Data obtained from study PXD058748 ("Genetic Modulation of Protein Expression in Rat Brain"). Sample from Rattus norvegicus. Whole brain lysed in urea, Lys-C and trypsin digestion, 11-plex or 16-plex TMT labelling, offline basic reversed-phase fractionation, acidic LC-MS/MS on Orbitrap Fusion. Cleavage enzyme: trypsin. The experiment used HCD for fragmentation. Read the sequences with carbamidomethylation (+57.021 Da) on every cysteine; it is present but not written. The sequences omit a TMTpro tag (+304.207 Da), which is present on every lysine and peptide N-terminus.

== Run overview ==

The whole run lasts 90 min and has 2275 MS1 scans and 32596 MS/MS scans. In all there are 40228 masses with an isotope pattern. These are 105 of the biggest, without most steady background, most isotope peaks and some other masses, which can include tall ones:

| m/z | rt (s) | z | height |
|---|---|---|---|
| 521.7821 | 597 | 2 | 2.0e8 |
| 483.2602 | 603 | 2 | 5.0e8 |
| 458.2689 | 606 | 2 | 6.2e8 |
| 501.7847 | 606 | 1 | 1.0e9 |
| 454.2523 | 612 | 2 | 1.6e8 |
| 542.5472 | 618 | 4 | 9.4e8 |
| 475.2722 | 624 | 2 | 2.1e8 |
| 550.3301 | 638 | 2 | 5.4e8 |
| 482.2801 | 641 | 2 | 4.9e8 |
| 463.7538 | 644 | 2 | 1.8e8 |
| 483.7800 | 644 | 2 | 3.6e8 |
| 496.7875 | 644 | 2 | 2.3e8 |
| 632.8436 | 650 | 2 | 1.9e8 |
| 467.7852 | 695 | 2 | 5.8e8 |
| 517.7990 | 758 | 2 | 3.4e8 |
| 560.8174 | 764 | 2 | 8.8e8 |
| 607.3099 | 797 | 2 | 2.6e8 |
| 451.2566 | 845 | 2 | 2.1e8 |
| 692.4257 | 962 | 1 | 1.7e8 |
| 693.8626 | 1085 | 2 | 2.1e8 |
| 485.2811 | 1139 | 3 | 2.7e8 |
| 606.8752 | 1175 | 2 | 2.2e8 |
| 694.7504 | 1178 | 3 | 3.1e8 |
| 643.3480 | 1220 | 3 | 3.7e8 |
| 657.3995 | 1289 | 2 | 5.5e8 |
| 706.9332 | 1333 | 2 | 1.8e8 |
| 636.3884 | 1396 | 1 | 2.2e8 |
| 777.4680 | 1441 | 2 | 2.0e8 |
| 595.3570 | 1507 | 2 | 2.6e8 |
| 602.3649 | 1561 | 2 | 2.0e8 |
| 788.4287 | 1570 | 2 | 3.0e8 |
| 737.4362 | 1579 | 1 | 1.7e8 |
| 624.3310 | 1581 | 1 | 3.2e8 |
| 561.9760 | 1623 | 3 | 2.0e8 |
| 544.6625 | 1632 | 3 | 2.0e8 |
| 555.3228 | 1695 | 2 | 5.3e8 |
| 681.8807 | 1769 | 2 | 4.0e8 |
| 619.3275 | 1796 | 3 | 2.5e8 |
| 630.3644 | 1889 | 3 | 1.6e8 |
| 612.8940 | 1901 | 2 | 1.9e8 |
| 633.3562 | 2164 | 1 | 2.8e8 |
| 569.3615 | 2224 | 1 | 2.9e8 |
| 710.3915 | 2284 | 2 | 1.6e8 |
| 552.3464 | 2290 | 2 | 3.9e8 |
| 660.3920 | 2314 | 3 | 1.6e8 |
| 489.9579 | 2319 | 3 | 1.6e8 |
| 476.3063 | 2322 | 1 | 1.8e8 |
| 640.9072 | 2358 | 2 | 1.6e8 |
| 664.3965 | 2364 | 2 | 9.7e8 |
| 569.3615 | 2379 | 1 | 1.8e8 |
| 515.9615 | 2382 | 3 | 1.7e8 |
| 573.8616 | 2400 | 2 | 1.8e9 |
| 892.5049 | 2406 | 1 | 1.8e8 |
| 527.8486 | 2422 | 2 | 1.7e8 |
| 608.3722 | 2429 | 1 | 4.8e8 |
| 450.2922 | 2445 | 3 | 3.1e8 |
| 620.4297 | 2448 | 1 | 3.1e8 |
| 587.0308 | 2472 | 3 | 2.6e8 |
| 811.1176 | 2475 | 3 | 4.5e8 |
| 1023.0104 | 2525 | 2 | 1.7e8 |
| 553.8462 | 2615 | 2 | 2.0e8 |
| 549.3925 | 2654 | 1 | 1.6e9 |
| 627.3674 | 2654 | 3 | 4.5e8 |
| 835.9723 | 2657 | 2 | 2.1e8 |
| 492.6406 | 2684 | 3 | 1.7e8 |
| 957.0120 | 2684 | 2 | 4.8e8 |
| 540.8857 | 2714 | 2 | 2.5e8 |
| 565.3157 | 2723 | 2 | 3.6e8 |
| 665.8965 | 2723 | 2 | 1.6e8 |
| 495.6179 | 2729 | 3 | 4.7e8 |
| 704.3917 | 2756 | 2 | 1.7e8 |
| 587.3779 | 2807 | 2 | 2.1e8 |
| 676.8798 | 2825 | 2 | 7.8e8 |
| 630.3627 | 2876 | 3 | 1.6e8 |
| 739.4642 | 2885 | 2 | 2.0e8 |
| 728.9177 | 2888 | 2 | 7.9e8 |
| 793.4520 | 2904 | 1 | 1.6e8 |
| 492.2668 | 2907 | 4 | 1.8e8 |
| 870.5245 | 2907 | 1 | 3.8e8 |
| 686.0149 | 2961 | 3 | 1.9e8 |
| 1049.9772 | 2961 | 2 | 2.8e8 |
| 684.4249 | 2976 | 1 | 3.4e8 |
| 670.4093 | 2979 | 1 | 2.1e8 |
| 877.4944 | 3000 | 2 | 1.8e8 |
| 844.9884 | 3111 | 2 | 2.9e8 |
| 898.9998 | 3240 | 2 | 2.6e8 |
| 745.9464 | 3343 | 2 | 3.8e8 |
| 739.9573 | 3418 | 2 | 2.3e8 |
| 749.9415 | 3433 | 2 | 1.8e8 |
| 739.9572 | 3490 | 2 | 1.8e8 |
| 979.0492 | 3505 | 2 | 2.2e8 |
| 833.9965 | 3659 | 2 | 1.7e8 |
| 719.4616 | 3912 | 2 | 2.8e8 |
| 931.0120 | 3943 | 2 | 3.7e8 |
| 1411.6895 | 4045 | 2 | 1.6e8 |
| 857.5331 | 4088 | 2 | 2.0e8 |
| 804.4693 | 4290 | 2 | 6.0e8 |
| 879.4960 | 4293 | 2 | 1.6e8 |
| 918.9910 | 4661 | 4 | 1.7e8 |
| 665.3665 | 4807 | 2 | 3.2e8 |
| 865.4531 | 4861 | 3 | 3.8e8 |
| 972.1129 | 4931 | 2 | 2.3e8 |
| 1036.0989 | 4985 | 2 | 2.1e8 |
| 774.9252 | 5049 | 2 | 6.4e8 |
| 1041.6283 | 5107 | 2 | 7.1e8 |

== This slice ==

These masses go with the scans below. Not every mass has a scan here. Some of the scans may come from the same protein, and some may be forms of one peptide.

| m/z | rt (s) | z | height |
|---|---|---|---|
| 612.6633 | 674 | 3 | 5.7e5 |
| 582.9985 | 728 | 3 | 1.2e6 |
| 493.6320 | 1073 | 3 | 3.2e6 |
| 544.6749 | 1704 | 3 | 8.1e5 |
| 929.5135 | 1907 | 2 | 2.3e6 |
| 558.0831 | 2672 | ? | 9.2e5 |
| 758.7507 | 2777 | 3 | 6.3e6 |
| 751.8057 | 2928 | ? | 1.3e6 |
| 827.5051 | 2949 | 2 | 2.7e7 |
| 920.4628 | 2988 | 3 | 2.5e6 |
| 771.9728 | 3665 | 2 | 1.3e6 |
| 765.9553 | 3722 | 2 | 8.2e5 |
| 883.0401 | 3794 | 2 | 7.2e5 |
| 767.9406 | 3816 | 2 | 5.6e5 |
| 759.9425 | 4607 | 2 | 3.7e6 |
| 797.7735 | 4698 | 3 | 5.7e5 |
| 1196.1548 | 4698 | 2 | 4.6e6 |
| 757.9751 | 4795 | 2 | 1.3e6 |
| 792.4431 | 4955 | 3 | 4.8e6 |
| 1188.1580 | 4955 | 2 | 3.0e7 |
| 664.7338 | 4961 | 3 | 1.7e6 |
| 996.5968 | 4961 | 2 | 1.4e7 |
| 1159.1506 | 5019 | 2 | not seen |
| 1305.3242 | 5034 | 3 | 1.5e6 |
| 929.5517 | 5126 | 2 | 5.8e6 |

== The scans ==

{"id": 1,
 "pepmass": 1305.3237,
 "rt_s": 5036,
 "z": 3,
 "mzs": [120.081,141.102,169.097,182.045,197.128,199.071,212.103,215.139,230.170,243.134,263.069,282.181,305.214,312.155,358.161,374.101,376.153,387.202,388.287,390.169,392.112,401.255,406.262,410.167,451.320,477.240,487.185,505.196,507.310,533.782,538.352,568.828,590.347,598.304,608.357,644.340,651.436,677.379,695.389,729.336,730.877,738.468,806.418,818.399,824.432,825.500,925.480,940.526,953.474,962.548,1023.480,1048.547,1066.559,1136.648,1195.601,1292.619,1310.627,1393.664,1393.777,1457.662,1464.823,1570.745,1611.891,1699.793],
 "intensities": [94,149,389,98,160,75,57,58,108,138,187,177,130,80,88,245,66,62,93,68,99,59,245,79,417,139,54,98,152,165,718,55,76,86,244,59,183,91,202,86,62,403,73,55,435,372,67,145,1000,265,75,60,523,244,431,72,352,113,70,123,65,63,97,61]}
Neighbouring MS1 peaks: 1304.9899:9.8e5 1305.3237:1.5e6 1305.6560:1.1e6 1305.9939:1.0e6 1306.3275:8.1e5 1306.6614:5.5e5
Explained peaks:
451.320: y1
538.352: y2
651.436: y3
738.468: y4
825.500: y5
940.526: y6
406.262: b1
507.310: b2
608.357: b3
695.389: b4
824.432: b5
953.474: b6
1066.559: b7
1195.601: b8
1310.627: b9
1457.662: b10
1570.745: b11
1699.793: b12
1136.648: y8-CH4SO
1393.777: y11-CH4SO
1464.823: y12-CH4SO
1611.891: y13-CH4SO
590.347: b3-H2O
677.379: b4-H2O
806.418: b5-H2O
1048.547: b7-H2O
1292.619: b9-H2O
1393.664: b10-CH4SO
925.480: a6
141.102: internal PA-CO
169.097: internal PA
212.103: internal NP
215.139: internal EL-CO
243.134: internal EL
263.069: internal DM(+15.99)
282.181: internal PAI
358.161: internal LED
374.101: internal EDM(+15.99)-H2O
376.153: internal DM(+15.99)L
390.169: internal M(+15.99)LE
392.112: internal EDM(+15.99)
505.196: internal LEDM(+15.99)
120.081: imm. F
305.214: tag ion
Best hit: TTTSEELEDM(+15.99)LESGNPAIFASGIIM(+15.99)DSSISK (almost certain, 99%)

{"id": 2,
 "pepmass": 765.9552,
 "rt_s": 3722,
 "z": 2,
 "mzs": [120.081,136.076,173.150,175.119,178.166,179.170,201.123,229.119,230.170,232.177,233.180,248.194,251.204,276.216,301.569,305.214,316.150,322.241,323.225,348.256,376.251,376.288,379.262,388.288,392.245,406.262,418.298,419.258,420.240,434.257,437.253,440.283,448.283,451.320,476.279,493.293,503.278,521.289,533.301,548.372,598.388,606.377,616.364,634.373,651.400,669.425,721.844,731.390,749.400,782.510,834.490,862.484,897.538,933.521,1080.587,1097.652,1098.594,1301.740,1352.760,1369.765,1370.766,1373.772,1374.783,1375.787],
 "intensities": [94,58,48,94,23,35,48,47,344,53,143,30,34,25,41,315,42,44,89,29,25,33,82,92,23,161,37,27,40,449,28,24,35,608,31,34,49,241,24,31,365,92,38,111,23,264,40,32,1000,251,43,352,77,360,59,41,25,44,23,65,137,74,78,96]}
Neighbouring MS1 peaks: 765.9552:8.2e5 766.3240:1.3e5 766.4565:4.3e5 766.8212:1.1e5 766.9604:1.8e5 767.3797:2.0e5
Explained peaks:
451.320: y1
598.388: y2
669.425: y3
782.510: y4
897.538: y5
1097.652: y7
434.257: b1
521.289: b2
634.373: b3
749.400: b4
862.484: b5
933.521: b6
1080.587: b7
503.278: b2-H2O
616.364: b3-H2O
731.390: b4-H2O
406.262: a1
493.293: a2
606.377: a3
834.490: a5
201.123: internal SL
229.119: internal LD
316.150: internal SLD
120.081: imm. F
305.214: tag ion
Best hit: ESLDLAFK (almost certain, 99%)

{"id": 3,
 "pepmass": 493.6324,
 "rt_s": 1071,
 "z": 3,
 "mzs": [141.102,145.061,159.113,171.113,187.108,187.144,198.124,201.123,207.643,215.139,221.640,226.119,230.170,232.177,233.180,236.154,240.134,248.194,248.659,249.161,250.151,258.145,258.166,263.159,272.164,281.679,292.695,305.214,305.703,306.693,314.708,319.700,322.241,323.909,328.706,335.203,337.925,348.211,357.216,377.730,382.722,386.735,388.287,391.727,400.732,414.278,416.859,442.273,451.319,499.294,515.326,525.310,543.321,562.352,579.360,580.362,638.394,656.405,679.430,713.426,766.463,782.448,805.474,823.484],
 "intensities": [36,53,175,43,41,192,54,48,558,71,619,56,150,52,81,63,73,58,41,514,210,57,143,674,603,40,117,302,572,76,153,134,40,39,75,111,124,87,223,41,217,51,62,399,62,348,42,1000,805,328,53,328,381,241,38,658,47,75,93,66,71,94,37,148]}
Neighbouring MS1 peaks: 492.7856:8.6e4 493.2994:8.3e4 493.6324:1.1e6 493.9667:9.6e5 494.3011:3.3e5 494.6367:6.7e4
Explained peaks:
451.319: y1
580.362: y2
679.430: y3
766.463: y4
823.484: y5
442.273: b1
221.640: b1++
543.321: b2
272.164: b2++
656.405: b3
328.706: b3++
713.426: b4
357.216: b4++
400.732: b5++
562.352: y2-H2O
281.679: y2-H2O++
805.474: y5-H2O
525.310: b2-H2O
263.159: b2-H2O++
638.394: b3-H2O
319.700: b3-H2O++
348.211: b4-H2O++
782.448: b5-H2O
391.727: b5-H2O++
414.278: a1
515.326: a2
145.061: internal GS
159.113: internal SV-CO
171.113: internal LG
187.108: internal SV
187.144: internal TL-CO
215.139: internal TL
240.134: internal LGS-H2O
258.145: internal LGS
305.214: tag ion
Best hit: HTLGSVEK (almost certain, 99%)

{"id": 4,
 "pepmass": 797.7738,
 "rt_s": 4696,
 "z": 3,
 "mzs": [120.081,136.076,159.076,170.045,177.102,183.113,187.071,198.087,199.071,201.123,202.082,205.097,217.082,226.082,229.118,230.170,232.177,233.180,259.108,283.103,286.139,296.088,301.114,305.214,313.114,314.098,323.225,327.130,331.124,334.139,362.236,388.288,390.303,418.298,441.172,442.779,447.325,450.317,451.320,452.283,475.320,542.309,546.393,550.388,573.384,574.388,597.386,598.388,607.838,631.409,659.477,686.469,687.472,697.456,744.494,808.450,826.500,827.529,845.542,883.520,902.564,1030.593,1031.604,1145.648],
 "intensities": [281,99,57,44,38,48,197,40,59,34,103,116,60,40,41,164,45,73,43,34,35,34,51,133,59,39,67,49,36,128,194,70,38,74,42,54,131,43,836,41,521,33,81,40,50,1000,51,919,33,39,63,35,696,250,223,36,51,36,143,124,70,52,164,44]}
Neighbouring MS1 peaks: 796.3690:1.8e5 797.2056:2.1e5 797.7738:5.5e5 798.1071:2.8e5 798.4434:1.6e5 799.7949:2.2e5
Explained peaks:
451.320: y1
598.388: y2
697.456: y3
826.500: y4
883.520: y5
1030.593: y6
362.236: b1
475.320: b2
574.388: b3
687.472: b4
744.494: b5
845.542: b6
902.564: b7
1031.604: b8
1145.648: b9
827.529: b6-H2O
447.325: a2
546.393: a3
659.477: a4
159.076: internal GT
177.102: internal FG-CO
187.071: internal GE
199.071: internal SE-H2O
201.123: internal EV-CO
202.082: internal NS
205.097: internal FG
217.082: internal SE
229.118: internal EV
283.103: internal GEN-H2O
286.139: internal GEV
301.114: internal GEN
313.114: internal ENS-H2O
331.124: internal ENS
334.139: internal EFG
120.081: imm. F
305.214: tag ion
Best hit: GIVIGTGENSEFGEVFK (almost certain, 99%)

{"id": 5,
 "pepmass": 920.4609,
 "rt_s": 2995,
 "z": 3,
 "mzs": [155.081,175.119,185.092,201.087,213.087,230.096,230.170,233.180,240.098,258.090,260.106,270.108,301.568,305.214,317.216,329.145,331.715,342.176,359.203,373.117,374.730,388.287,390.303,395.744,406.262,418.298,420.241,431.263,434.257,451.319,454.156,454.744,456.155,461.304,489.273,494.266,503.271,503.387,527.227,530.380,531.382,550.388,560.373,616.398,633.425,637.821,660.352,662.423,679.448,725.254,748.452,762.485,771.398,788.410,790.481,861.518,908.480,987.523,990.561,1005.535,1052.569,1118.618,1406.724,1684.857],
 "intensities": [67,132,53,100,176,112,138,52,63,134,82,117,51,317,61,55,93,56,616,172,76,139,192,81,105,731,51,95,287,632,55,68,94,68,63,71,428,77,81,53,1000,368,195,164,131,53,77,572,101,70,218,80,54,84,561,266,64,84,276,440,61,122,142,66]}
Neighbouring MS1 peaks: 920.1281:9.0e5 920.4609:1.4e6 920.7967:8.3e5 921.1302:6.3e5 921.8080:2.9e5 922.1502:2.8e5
Explained peaks:
451.319: y1
550.388: y2
418.298: b1
531.382: b2
662.423: b3
790.481: b4
861.518: b5
990.561: b6
1118.618: b7
633.425: y3-CH4SO
748.452: y4-CH4SO
908.480: y5-CH4SO
1005.535: y6-CH4SO
390.303: a1
503.387: a2
762.485: a4
155.081: internal GP
185.092: internal PD-CO
201.087: internal AE
213.087: internal PD
230.096: internal PC-CO
258.090: internal PC
260.106: internal MQ
270.108: internal DGP
329.145: internal QAE
373.117: internal DPC
305.214: tag ion
Best hit: LLMQAEQTSDGPDPCDM(+15.99)VK (highly likely, 90%)

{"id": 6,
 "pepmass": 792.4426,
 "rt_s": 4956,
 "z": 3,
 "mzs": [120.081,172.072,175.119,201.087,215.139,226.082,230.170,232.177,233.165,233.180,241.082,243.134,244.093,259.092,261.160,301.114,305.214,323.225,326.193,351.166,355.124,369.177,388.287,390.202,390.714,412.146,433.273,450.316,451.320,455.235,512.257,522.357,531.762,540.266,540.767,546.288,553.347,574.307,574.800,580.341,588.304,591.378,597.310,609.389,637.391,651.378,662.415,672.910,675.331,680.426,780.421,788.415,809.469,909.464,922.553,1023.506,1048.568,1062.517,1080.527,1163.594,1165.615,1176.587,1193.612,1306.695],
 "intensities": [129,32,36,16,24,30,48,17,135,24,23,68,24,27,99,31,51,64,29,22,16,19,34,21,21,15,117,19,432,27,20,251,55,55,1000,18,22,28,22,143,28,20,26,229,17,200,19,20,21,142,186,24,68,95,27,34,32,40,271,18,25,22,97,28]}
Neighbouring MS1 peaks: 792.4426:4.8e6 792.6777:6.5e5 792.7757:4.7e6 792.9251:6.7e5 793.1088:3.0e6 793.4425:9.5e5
Explained peaks:
451.320: y1
522.357: y2
609.389: y3
680.426: y4
809.469: y5
922.553: y6
433.273: b1
580.341: b2
651.378: b3
780.421: b4
909.464: b5
1023.506: b6
1080.527: b7
1193.612: b8
1306.695: b9
591.378: y3-H2O
662.415: y4-H2O
1062.517: b7-H2O
1176.587: b8-NH3
1165.615: a8
172.072: internal NG
201.087: internal AE
215.139: internal LE-CO
226.082: internal EN-H2O
233.165: internal LF-CO
241.082: internal EE-H2O
243.134: internal LE
244.093: internal EN
259.092: internal EE
261.160: internal LF
301.114: internal ENG
390.202: internal FLE
120.081: imm. F
305.214: tag ion
Best hit: QFAEENGLLFLEASAK (almost certain, 99%)

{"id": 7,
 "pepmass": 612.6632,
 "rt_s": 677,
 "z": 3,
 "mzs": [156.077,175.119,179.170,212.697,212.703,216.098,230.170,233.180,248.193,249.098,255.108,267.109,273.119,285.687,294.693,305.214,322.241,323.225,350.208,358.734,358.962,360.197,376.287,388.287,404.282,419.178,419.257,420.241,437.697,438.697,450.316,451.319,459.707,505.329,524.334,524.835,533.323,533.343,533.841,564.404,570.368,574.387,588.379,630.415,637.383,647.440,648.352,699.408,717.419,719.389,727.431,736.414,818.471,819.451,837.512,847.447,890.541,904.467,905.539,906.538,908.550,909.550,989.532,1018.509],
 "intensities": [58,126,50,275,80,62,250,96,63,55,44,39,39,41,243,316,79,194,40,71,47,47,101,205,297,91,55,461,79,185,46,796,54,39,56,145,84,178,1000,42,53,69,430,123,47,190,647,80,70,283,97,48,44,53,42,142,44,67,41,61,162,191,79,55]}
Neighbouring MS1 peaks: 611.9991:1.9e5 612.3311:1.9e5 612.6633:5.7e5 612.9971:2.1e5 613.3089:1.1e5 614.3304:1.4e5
Explained peaks:
451.319: y1
588.379: y2
294.693: y2++
717.419: y3
818.471: y4
989.532: y6
404.282: b1
533.323: b2
648.352: b3
719.389: b4
847.447: b5
904.467: b6
1018.509: b7
570.368: y2-H2O
699.408: y3-H2O
350.208: y3-H2O++
376.287: a1
505.329: a2
819.451: a5
255.108: internal GNT-H2O
273.119: internal GNT
305.214: tag ion
Best hit: VEDAQGNTEHK (almost certain, 99%)

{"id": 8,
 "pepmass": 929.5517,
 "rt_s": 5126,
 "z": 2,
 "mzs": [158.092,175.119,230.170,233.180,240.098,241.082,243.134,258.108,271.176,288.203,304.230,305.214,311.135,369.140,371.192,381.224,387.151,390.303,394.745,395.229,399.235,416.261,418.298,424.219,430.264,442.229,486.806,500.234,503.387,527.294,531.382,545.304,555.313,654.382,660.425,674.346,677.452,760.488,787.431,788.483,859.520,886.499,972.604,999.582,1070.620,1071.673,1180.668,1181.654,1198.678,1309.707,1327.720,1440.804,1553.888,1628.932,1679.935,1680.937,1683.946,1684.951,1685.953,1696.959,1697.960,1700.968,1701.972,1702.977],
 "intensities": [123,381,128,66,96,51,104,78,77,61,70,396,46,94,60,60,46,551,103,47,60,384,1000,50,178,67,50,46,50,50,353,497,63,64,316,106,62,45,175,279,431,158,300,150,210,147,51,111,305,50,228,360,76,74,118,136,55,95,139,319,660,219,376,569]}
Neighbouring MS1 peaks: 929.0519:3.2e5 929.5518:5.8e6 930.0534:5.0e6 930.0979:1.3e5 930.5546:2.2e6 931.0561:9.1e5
Explained peaks:
175.119: y1
288.203: y2
416.261: y3
545.304: y4
674.346: y5
787.431: y6
886.499: y7
999.582: y8
1070.620: y9
1198.678: y10
1327.720: y11
1440.804: y12
418.298: b1
531.382: b2
660.425: b3
788.483: b4
859.520: b5
972.604: b6
1071.673: b7
158.092: y1-NH3
271.176: y2-NH3
399.235: y3-NH3
527.294: y4-H2O
1180.668: y10-H2O
1181.654: y10-NH3
1309.707: y11-H2O
390.303: a1
503.387: a2
760.488: a4
240.098: internal EQ-H2O
243.134: internal LE
258.108: internal EQ
369.140: internal EEQ-H2O
371.192: internal LEQ
387.151: internal EEQ
442.229: internal LEQA
500.234: internal IEEQ
305.214: tag ion
Best hit: LLEQALVIEEQLR (almost certain, 99%)

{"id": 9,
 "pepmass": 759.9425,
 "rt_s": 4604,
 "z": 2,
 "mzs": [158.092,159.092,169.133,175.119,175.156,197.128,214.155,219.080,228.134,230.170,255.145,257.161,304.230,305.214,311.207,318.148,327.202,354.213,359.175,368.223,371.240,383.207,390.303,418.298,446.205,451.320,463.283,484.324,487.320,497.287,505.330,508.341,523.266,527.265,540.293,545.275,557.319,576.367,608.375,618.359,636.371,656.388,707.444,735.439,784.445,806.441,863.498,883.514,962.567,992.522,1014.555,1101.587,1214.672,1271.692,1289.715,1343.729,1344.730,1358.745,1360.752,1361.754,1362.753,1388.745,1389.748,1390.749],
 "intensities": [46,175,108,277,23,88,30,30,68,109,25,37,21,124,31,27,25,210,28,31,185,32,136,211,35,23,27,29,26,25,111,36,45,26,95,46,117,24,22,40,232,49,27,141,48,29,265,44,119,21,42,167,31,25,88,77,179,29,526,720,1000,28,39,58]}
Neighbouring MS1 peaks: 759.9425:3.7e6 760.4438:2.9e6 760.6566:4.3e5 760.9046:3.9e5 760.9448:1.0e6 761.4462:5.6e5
Explained peaks:
175.119: y1
371.240: y3
557.319: y4
656.388: y5
784.445: y6
883.514: y7
1014.555: y8
1101.587: y9
418.298: b1
505.330: b2
636.371: b3
735.439: b4
863.498: b5
962.567: b6
158.092: y1-NH3
257.161: y2-NH3
354.213: y3-NH3
540.293: y4-NH3
487.320: b2-H2O
618.359: b3-H2O
390.303: a1
608.375: a3
707.444: a4
169.133: internal PV-CO
197.128: internal PV
219.080: internal SM
228.134: internal VQ
318.148: internal SMV
327.202: internal VQV
359.175: internal MVQ
383.207: internal VWP
446.205: internal SMVQ
159.092: imm. W
305.214: tag ion
Best hit: LSMVQVWPVR (almost certain, 99%)

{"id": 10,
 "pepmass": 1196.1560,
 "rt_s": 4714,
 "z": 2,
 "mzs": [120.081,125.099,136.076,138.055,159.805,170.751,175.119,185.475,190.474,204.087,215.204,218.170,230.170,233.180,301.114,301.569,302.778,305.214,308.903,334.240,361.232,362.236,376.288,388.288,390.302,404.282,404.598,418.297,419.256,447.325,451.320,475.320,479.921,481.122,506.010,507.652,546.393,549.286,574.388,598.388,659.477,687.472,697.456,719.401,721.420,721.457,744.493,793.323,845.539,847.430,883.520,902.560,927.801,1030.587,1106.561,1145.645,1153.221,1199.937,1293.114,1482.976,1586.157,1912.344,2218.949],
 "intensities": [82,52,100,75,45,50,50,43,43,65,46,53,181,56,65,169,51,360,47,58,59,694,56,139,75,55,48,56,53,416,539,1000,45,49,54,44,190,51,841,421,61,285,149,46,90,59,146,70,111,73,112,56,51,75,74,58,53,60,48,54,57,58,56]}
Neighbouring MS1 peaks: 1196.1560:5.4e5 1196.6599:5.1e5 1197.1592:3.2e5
Same neutral mass as scan 4, at another charge and at about the same time. The peaks in common include scan 4's b6, b7, b9, y1, y2, y3, y5 and y6.
Explained peaks:
451.320: y1
598.388: y2
697.456: y3
883.520: y5
1030.587: y6
362.236: b1
475.320: b2
574.388: b3
687.472: b4
744.493: b5
845.539: b6
902.560: b7
1145.645: b9
334.240: a1
447.325: a2
546.393: a3
659.477: a4
301.114: internal GEN
120.081: imm. F
305.214: tag ion
Best hit: GIVIGTGENSEFGEVFK (almost certain, 99%)

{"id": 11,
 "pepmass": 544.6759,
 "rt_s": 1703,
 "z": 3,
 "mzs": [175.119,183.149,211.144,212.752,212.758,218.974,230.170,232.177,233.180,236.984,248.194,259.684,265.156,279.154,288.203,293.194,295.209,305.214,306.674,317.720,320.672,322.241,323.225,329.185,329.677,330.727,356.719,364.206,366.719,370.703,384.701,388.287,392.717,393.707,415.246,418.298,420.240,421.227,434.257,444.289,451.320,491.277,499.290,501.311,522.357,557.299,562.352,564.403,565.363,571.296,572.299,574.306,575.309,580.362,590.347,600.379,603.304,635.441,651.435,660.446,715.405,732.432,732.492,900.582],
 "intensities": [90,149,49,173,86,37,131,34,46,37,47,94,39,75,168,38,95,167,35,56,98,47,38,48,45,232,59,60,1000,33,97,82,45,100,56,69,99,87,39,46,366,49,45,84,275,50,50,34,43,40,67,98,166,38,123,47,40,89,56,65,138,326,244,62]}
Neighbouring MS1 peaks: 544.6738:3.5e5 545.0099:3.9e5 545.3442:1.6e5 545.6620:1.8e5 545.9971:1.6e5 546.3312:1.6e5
Explained peaks:
451.320: y1
522.357: y2
635.441: y3
732.492: y4
900.582: y6
732.432: b4
366.719: b4++
415.246: b5++
499.290: b7++
501.311: b2-NH3
600.379: b3-NH3
715.405: b4-NH3
183.149: internal PL-CO
211.144: internal PL
305.214: tag ion
Best hit: RGVDPAPLAK (almost certain, 99%)

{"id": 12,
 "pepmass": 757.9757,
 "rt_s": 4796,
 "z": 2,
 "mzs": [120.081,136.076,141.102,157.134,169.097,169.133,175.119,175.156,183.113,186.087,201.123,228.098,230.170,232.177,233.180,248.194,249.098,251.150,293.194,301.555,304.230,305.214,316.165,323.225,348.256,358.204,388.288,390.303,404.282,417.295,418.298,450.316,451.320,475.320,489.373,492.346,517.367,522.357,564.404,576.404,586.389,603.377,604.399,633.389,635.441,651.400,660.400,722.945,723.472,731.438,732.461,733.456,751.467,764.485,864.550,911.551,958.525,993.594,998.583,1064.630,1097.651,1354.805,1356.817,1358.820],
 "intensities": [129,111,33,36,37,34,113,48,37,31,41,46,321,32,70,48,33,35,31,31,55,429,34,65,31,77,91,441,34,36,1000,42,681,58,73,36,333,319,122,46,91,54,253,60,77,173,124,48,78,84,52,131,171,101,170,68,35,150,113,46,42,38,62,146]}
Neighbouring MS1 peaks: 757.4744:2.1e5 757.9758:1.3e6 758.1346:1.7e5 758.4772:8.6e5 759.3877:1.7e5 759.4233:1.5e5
Explained peaks:
451.320: y1
522.357: y2
651.400: y3
764.485: y4
911.551: y5
998.583: y6
1097.651: y7
418.298: b1
517.367: b2
604.399: b3
751.467: b4
864.550: b5
993.594: b6
1064.630: b7
633.389: y3-H2O
586.389: b3-H2O
733.456: b4-H2O
390.303: a1
489.373: a2
576.404: a3
723.472: a4
120.081: imm. F
305.214: tag ion
Best hit: LVSFLEAK (almost certain, 99%)

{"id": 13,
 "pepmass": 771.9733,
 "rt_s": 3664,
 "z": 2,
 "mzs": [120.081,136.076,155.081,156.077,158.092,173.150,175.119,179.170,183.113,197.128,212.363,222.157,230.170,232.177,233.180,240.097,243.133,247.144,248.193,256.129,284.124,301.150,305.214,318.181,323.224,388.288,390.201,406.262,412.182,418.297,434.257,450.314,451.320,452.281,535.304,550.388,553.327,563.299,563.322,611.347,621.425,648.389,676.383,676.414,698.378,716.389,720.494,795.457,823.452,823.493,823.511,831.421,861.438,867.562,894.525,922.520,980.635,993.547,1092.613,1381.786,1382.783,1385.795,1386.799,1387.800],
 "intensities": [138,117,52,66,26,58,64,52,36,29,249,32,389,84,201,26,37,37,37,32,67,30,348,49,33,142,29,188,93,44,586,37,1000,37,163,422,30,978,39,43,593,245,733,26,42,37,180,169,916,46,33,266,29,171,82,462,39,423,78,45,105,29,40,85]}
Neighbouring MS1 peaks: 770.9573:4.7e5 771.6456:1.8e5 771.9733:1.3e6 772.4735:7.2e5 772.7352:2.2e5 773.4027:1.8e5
Explained peaks:
451.320: y1
550.388: y2
621.425: y3
720.494: y4
867.562: y5
434.257: b1
563.299: b2
676.383: b3
823.452: b4
922.520: b5
406.262: a1
535.304: a2
648.389: a3
795.457: a4
894.525: a5
243.133: internal EI
247.144: internal FV
318.181: internal FVA
390.201: internal EIF
120.081: imm. F
305.214: tag ion
Best hit: EEIFVAVK (almost certain, 99%)

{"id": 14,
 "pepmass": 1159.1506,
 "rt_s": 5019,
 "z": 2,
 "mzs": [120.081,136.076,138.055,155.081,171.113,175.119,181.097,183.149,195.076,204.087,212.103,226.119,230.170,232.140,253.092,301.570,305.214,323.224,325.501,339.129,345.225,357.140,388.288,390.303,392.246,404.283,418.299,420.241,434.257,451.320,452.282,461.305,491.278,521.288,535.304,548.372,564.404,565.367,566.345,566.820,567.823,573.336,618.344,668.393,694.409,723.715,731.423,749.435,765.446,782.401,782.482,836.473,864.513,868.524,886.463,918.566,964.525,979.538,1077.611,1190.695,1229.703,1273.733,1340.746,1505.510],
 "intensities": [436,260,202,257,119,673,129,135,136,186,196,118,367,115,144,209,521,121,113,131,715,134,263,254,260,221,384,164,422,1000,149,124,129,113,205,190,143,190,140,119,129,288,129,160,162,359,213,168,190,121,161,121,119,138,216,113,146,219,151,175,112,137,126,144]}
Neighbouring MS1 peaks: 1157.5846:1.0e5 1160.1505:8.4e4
Explained peaks:
175.119: y1
232.140: y2
345.225: y3
573.336: y5
886.463: y8
434.257: b1
535.304: b2
749.435: b4
836.473: b5
964.525: b6
1077.611: b7
1190.695: b8
618.344: b3-H2O
731.423: b4-H2O
305.214: tag ion
Best hit: ETTISQLLIQPTDLDIGR (almost certain, 99%)

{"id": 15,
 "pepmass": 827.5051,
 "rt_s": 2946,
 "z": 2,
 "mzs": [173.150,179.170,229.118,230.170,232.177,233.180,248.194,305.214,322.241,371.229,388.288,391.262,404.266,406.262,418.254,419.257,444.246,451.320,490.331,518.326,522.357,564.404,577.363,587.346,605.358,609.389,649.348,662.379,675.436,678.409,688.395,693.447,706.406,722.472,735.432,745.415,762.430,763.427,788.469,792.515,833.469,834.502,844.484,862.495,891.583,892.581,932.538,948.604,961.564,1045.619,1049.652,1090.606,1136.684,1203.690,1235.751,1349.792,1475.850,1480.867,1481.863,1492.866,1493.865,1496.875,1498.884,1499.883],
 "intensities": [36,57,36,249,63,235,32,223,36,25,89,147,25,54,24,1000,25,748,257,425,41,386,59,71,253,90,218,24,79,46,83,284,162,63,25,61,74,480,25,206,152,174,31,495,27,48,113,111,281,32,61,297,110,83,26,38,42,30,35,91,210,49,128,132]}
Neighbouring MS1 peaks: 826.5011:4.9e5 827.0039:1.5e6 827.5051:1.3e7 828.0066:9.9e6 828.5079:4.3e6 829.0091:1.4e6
Explained peaks:
451.320: y1
564.404: y2
693.447: y3
792.515: y4
891.583: y5
948.604: y6
1049.652: y7
1136.684: y8
1235.751: y9
419.257: b1
518.326: b2
605.358: b3
706.406: b4
763.427: b5
862.495: b6
961.564: b7
1090.606: b8
1203.690: b9
675.436: y3-H2O
587.346: b3-H2O
688.395: b4-H2O
745.415: b5-H2O
844.484: b6-H2O
391.262: a1
490.331: a2
577.363: a3
678.409: a4
735.432: a5
834.502: a6
229.118: internal VE
305.214: tag ion
Best hit: NVSTGVVELK (almost certain, 99%)

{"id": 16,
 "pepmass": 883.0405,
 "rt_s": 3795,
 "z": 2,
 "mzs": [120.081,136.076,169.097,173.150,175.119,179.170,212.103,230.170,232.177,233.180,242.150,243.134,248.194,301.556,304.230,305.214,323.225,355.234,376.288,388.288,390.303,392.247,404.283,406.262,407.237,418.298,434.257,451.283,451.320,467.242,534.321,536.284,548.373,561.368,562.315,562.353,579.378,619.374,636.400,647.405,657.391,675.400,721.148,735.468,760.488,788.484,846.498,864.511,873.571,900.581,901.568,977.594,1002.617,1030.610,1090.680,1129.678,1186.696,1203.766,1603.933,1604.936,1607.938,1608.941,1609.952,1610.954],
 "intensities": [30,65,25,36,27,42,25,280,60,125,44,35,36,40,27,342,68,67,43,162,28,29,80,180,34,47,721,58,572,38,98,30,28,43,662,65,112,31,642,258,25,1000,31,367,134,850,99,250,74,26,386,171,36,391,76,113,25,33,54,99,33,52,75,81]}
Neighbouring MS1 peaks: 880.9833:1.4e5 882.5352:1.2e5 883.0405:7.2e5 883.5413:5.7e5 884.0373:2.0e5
Explained peaks:
451.320: y1
579.378: y2
636.400: y3
735.468: y4
864.511: y5
977.594: y6
1090.680: y7
1203.766: y8
434.257: b1
562.315: b2
675.400: b3
788.484: b4
901.568: b5
1030.610: b6
1129.678: b7
1186.696: b8
561.368: y2-H2O
562.353: y2-NH3
619.374: y3-NH3
846.498: y5-H2O
657.391: b3-H2O
406.262: a1
534.321: a2
647.405: a3
760.488: a4
873.571: a5
1002.617: a6
242.150: internal QL
243.134: internal IE
355.234: internal QLL
305.214: tag ion
Best hit: EQLLIEVGQK (almost certain, 99%)

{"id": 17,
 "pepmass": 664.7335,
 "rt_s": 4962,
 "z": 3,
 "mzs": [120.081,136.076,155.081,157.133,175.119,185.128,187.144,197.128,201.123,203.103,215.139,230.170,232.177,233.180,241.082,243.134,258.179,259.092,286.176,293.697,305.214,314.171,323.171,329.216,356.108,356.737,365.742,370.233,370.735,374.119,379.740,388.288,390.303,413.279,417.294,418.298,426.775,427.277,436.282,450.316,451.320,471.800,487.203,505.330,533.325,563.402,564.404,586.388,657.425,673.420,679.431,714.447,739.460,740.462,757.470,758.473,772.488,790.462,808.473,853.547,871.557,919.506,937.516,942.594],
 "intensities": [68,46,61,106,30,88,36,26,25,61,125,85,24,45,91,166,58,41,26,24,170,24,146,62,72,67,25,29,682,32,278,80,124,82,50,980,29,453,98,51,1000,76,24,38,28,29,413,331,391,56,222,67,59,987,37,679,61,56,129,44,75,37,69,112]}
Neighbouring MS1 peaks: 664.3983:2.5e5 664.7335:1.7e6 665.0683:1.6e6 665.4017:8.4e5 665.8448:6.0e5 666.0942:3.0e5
Explained peaks:
451.320: y1
564.404: y2
679.431: y3
808.473: y4
937.516: y5
418.298: b1
586.388: b3
657.425: b4
758.473: b5
871.557: b6
942.594: b7
790.462: y4-H2O
919.506: y5-H2O
740.462: b5-H2O
853.547: b6-H2O
390.303: a1
157.133: internal LA-CO
185.128: internal LA
187.144: internal TL-CO
197.128: internal TL-H2O
215.139: internal TL
241.082: internal EE-H2O
243.134: internal LE
259.092: internal EE
286.176: internal ATL
314.171: internal ALE
356.108: internal EED-H2O
374.119: internal EED
487.203: internal LEED
305.214: tag ion
Best hit: LPAATLALEEDLK (almost certain, 99%)

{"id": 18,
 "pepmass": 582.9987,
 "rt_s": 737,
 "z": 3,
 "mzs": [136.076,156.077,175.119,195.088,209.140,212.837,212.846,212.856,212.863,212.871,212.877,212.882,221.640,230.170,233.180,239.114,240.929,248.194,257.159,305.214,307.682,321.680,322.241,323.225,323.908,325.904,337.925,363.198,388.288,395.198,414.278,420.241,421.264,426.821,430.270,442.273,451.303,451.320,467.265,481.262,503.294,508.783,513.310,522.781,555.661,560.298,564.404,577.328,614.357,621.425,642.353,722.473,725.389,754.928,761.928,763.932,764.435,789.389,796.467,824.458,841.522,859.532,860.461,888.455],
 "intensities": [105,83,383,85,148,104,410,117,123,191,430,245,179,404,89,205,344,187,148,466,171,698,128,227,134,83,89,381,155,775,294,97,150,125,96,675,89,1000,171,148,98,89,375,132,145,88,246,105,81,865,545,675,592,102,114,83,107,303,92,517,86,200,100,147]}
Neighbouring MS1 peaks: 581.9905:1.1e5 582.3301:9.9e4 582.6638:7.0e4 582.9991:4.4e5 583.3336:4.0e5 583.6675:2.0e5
Explained peaks:
451.320: y1
564.404: y2
621.425: y3
722.473: y4
859.532: y5
430.270: y5++
442.273: b1
221.640: b1++
513.310: b2
257.159: b2++
642.353: b3
321.680: b3++
789.389: b4
395.198: b4++
888.455: b5
841.522: y5-H2O
421.264: y5-H2O++
725.389: b4-CH4SO
824.458: b5-CH4SO
414.278: a1
614.357: a3
860.461: a5
577.328: precursor-NH3+++
239.114: internal HT
305.214: tag ion
Best hit: HAEM(+15.99)VHTGLK (almost certain, 99%)

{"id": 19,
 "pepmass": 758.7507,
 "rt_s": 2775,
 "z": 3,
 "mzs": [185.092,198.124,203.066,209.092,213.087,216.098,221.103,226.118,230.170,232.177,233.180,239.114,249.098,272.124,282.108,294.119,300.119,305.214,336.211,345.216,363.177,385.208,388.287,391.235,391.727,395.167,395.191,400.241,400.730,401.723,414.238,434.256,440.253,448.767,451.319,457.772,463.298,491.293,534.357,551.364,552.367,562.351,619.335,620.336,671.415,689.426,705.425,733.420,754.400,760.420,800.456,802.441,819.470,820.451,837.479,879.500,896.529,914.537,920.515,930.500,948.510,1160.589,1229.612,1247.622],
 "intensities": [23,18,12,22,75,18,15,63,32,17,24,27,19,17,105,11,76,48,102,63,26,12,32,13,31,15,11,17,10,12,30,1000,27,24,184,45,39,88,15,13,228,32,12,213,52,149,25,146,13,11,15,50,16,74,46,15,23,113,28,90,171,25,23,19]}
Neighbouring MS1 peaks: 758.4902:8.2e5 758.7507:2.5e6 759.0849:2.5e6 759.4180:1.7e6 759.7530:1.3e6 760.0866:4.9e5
Explained peaks:
451.319: y1
552.367: y2
689.426: y3
345.216: y3++
914.537: y5
457.772: y5++
491.293: b1
620.336: b2
733.420: b3
820.451: b4
948.510: b5
1160.589: b7
1247.622: b8
534.357: y2-H2O
671.415: y3-H2O
336.211: y3-H2O++
800.456: y4-NH3
400.241: y4-H2O++
400.730: y4-NH3++
896.529: y5-H2O
448.767: y5-H2O++
802.441: b4-H2O
930.500: b5-H2O
1229.612: b8-H2O
463.298: a1
705.425: a3
920.515: a5
185.092: internal PD-CO
198.124: internal QP-CO
203.066: internal DS
213.087: internal PD
216.098: internal SQ
221.103: internal HT-H2O
226.118: internal QP
239.114: internal HT
282.108: internal PDS-H2O
300.119: internal PDS
363.177: internal PQH
305.214: tag ion
Best hit: WELSQPDSIPQHTK (almost certain, 99%)

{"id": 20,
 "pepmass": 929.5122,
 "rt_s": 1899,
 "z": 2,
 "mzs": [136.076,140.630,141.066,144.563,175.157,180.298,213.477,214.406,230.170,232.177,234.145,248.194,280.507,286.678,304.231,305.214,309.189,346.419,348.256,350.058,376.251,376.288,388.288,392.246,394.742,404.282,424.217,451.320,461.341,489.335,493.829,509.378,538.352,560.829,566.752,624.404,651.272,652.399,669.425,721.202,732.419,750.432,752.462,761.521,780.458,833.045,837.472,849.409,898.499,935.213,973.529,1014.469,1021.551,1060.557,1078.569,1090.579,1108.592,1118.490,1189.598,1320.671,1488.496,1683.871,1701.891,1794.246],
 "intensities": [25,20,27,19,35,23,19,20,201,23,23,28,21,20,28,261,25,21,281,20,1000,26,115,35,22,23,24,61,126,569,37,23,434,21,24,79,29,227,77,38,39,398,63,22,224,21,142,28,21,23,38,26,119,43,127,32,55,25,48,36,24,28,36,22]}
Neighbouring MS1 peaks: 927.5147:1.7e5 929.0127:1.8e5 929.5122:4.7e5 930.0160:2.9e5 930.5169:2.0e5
Explained peaks:
538.352: y2
750.432: y4
1078.569: y8
376.251: b1
489.335: b2
652.399: b3
780.458: b4
837.472: b5
1108.592: b8
1320.671: b10
732.419: y4-H2O
1060.557: y8-H2O
1189.598: y9-NH3
1090.579: b8-H2O
348.256: a1
461.341: a2
624.404: a3
752.462: a4
136.076: imm. Y
305.214: tag ion
Best hit: AIYQGPSSPDKS (almost certain, 99%)

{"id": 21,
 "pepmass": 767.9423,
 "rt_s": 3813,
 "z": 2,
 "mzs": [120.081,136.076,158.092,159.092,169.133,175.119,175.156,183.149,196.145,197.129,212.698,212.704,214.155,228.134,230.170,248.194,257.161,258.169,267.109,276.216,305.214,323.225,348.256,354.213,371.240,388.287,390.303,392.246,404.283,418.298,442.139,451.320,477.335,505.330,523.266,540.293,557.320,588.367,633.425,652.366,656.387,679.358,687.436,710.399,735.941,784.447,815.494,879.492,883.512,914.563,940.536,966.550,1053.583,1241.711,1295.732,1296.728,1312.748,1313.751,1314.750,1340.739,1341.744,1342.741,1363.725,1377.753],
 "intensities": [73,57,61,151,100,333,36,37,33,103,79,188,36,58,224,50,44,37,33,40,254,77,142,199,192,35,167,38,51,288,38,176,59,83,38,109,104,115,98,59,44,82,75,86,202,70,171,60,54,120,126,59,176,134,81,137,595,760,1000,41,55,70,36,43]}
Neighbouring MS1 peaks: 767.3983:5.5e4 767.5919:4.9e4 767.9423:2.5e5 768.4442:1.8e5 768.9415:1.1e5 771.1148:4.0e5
Compared with scan 9, the neutral mass is about 16.00 Da heavier. The peaks in common include that scan's b1, b2, y1, y3, y4, y5, y6 and y7. Shifted by that mass: scan 9's b3 to 652.366, b5 to 879.492.
Explained peaks:
175.119: y1
371.240: y3
557.320: y4
656.387: y5
784.447: y6
883.512: y7
418.298: b1
505.330: b2
652.366: b3
879.492: b5
158.092: y1-NH3
257.161: y2-NH3
354.213: y3-NH3
540.293: y4-NH3
966.550: y8-CH4SO
1053.583: y9-CH4SO
588.367: b3-CH4SO
687.436: b4-CH4SO
815.494: b5-CH4SO
914.563: b6-CH4SO
1342.741: b9-H2O
390.303: a1
477.335: a2
735.941: precursor-CH4SO++
159.092: imm. W
305.214: tag ion
Best hit: LSM(+15.99)VQVWPVR (almost certain, 99%)

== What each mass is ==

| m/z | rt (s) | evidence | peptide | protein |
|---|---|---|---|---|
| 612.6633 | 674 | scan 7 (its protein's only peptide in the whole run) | VEDAQGNTEHK | Plekhm3 (rests on one peptide) |
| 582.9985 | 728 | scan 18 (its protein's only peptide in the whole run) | HAEM(+15.99)VHTGLK | Cap1 (rests on one peptide) |
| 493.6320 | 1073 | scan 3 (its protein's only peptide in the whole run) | HTLGSVEK | Tbc1d10b (rests on one peptide) |
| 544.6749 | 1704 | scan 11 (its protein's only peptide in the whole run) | RGVDPAPLAK | Hectd1 (rests on one peptide) |
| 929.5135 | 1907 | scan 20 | AIYQGPSSPDKS | Comt |
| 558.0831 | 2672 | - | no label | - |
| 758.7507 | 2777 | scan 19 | WELSQPDSIPQHTK | Nf1 |
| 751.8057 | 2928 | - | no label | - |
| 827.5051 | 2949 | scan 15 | NVSTGVVELK | Syt12 |
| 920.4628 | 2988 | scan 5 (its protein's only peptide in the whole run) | LLMQAEQTSDGPDPCDM(+15.99)VK | Cacna2d1 (rests on one peptide) |
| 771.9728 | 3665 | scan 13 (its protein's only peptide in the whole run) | EEIFVAVK | B3glct (rests on one peptide) |
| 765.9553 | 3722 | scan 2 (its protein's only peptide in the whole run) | ESLDLAFK | Usp34 (rests on one peptide) |
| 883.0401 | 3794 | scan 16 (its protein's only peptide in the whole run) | EQLLIEVGQK | Ascc3 (rests on one peptide) |
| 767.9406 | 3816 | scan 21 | LSM(+15.99)VQVWPVR | Atp6v1a |
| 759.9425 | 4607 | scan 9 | LSMVQVWPVR | Atp6v1a |
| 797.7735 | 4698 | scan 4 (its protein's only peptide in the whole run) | GIVIGTGENSEFGEVFK | Atp2c1 (rests on one peptide) |
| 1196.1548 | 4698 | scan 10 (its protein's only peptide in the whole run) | GIVIGTGENSEFGEVFK | Atp2c1 (rests on one peptide) |
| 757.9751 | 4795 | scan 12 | LVSFLEAK | Htt |
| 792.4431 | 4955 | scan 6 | QFAEENGLLFLEASAK | Rab14 |
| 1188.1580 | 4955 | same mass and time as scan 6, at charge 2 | QFAEENGLLFLEASAK | Rab14 |
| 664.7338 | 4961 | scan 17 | LPAATLALEEDLK | Nf1 |
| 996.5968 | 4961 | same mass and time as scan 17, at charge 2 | LPAATLALEEDLK | Nf1 |
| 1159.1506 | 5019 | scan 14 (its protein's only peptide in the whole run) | ETTISQLLIQPTDLDIGR | Kirrel1 (rests on one peptide) |
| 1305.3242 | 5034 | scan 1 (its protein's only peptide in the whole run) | TTTSEELEDM(+15.99)LESGNPAIFASGIIM(+15.99)DSSISK | Stx1a (rests on one peptide) |
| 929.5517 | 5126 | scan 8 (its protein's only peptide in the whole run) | LLEQALVIEEQLR | Chd3 (rests on one peptide) |

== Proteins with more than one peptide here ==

- Scans 17 and 19: 2 peptides of Neurofibromin (Nf1, P97526). These scans cover residues 1707-1719 and 1812-1825 of its 2820 residues.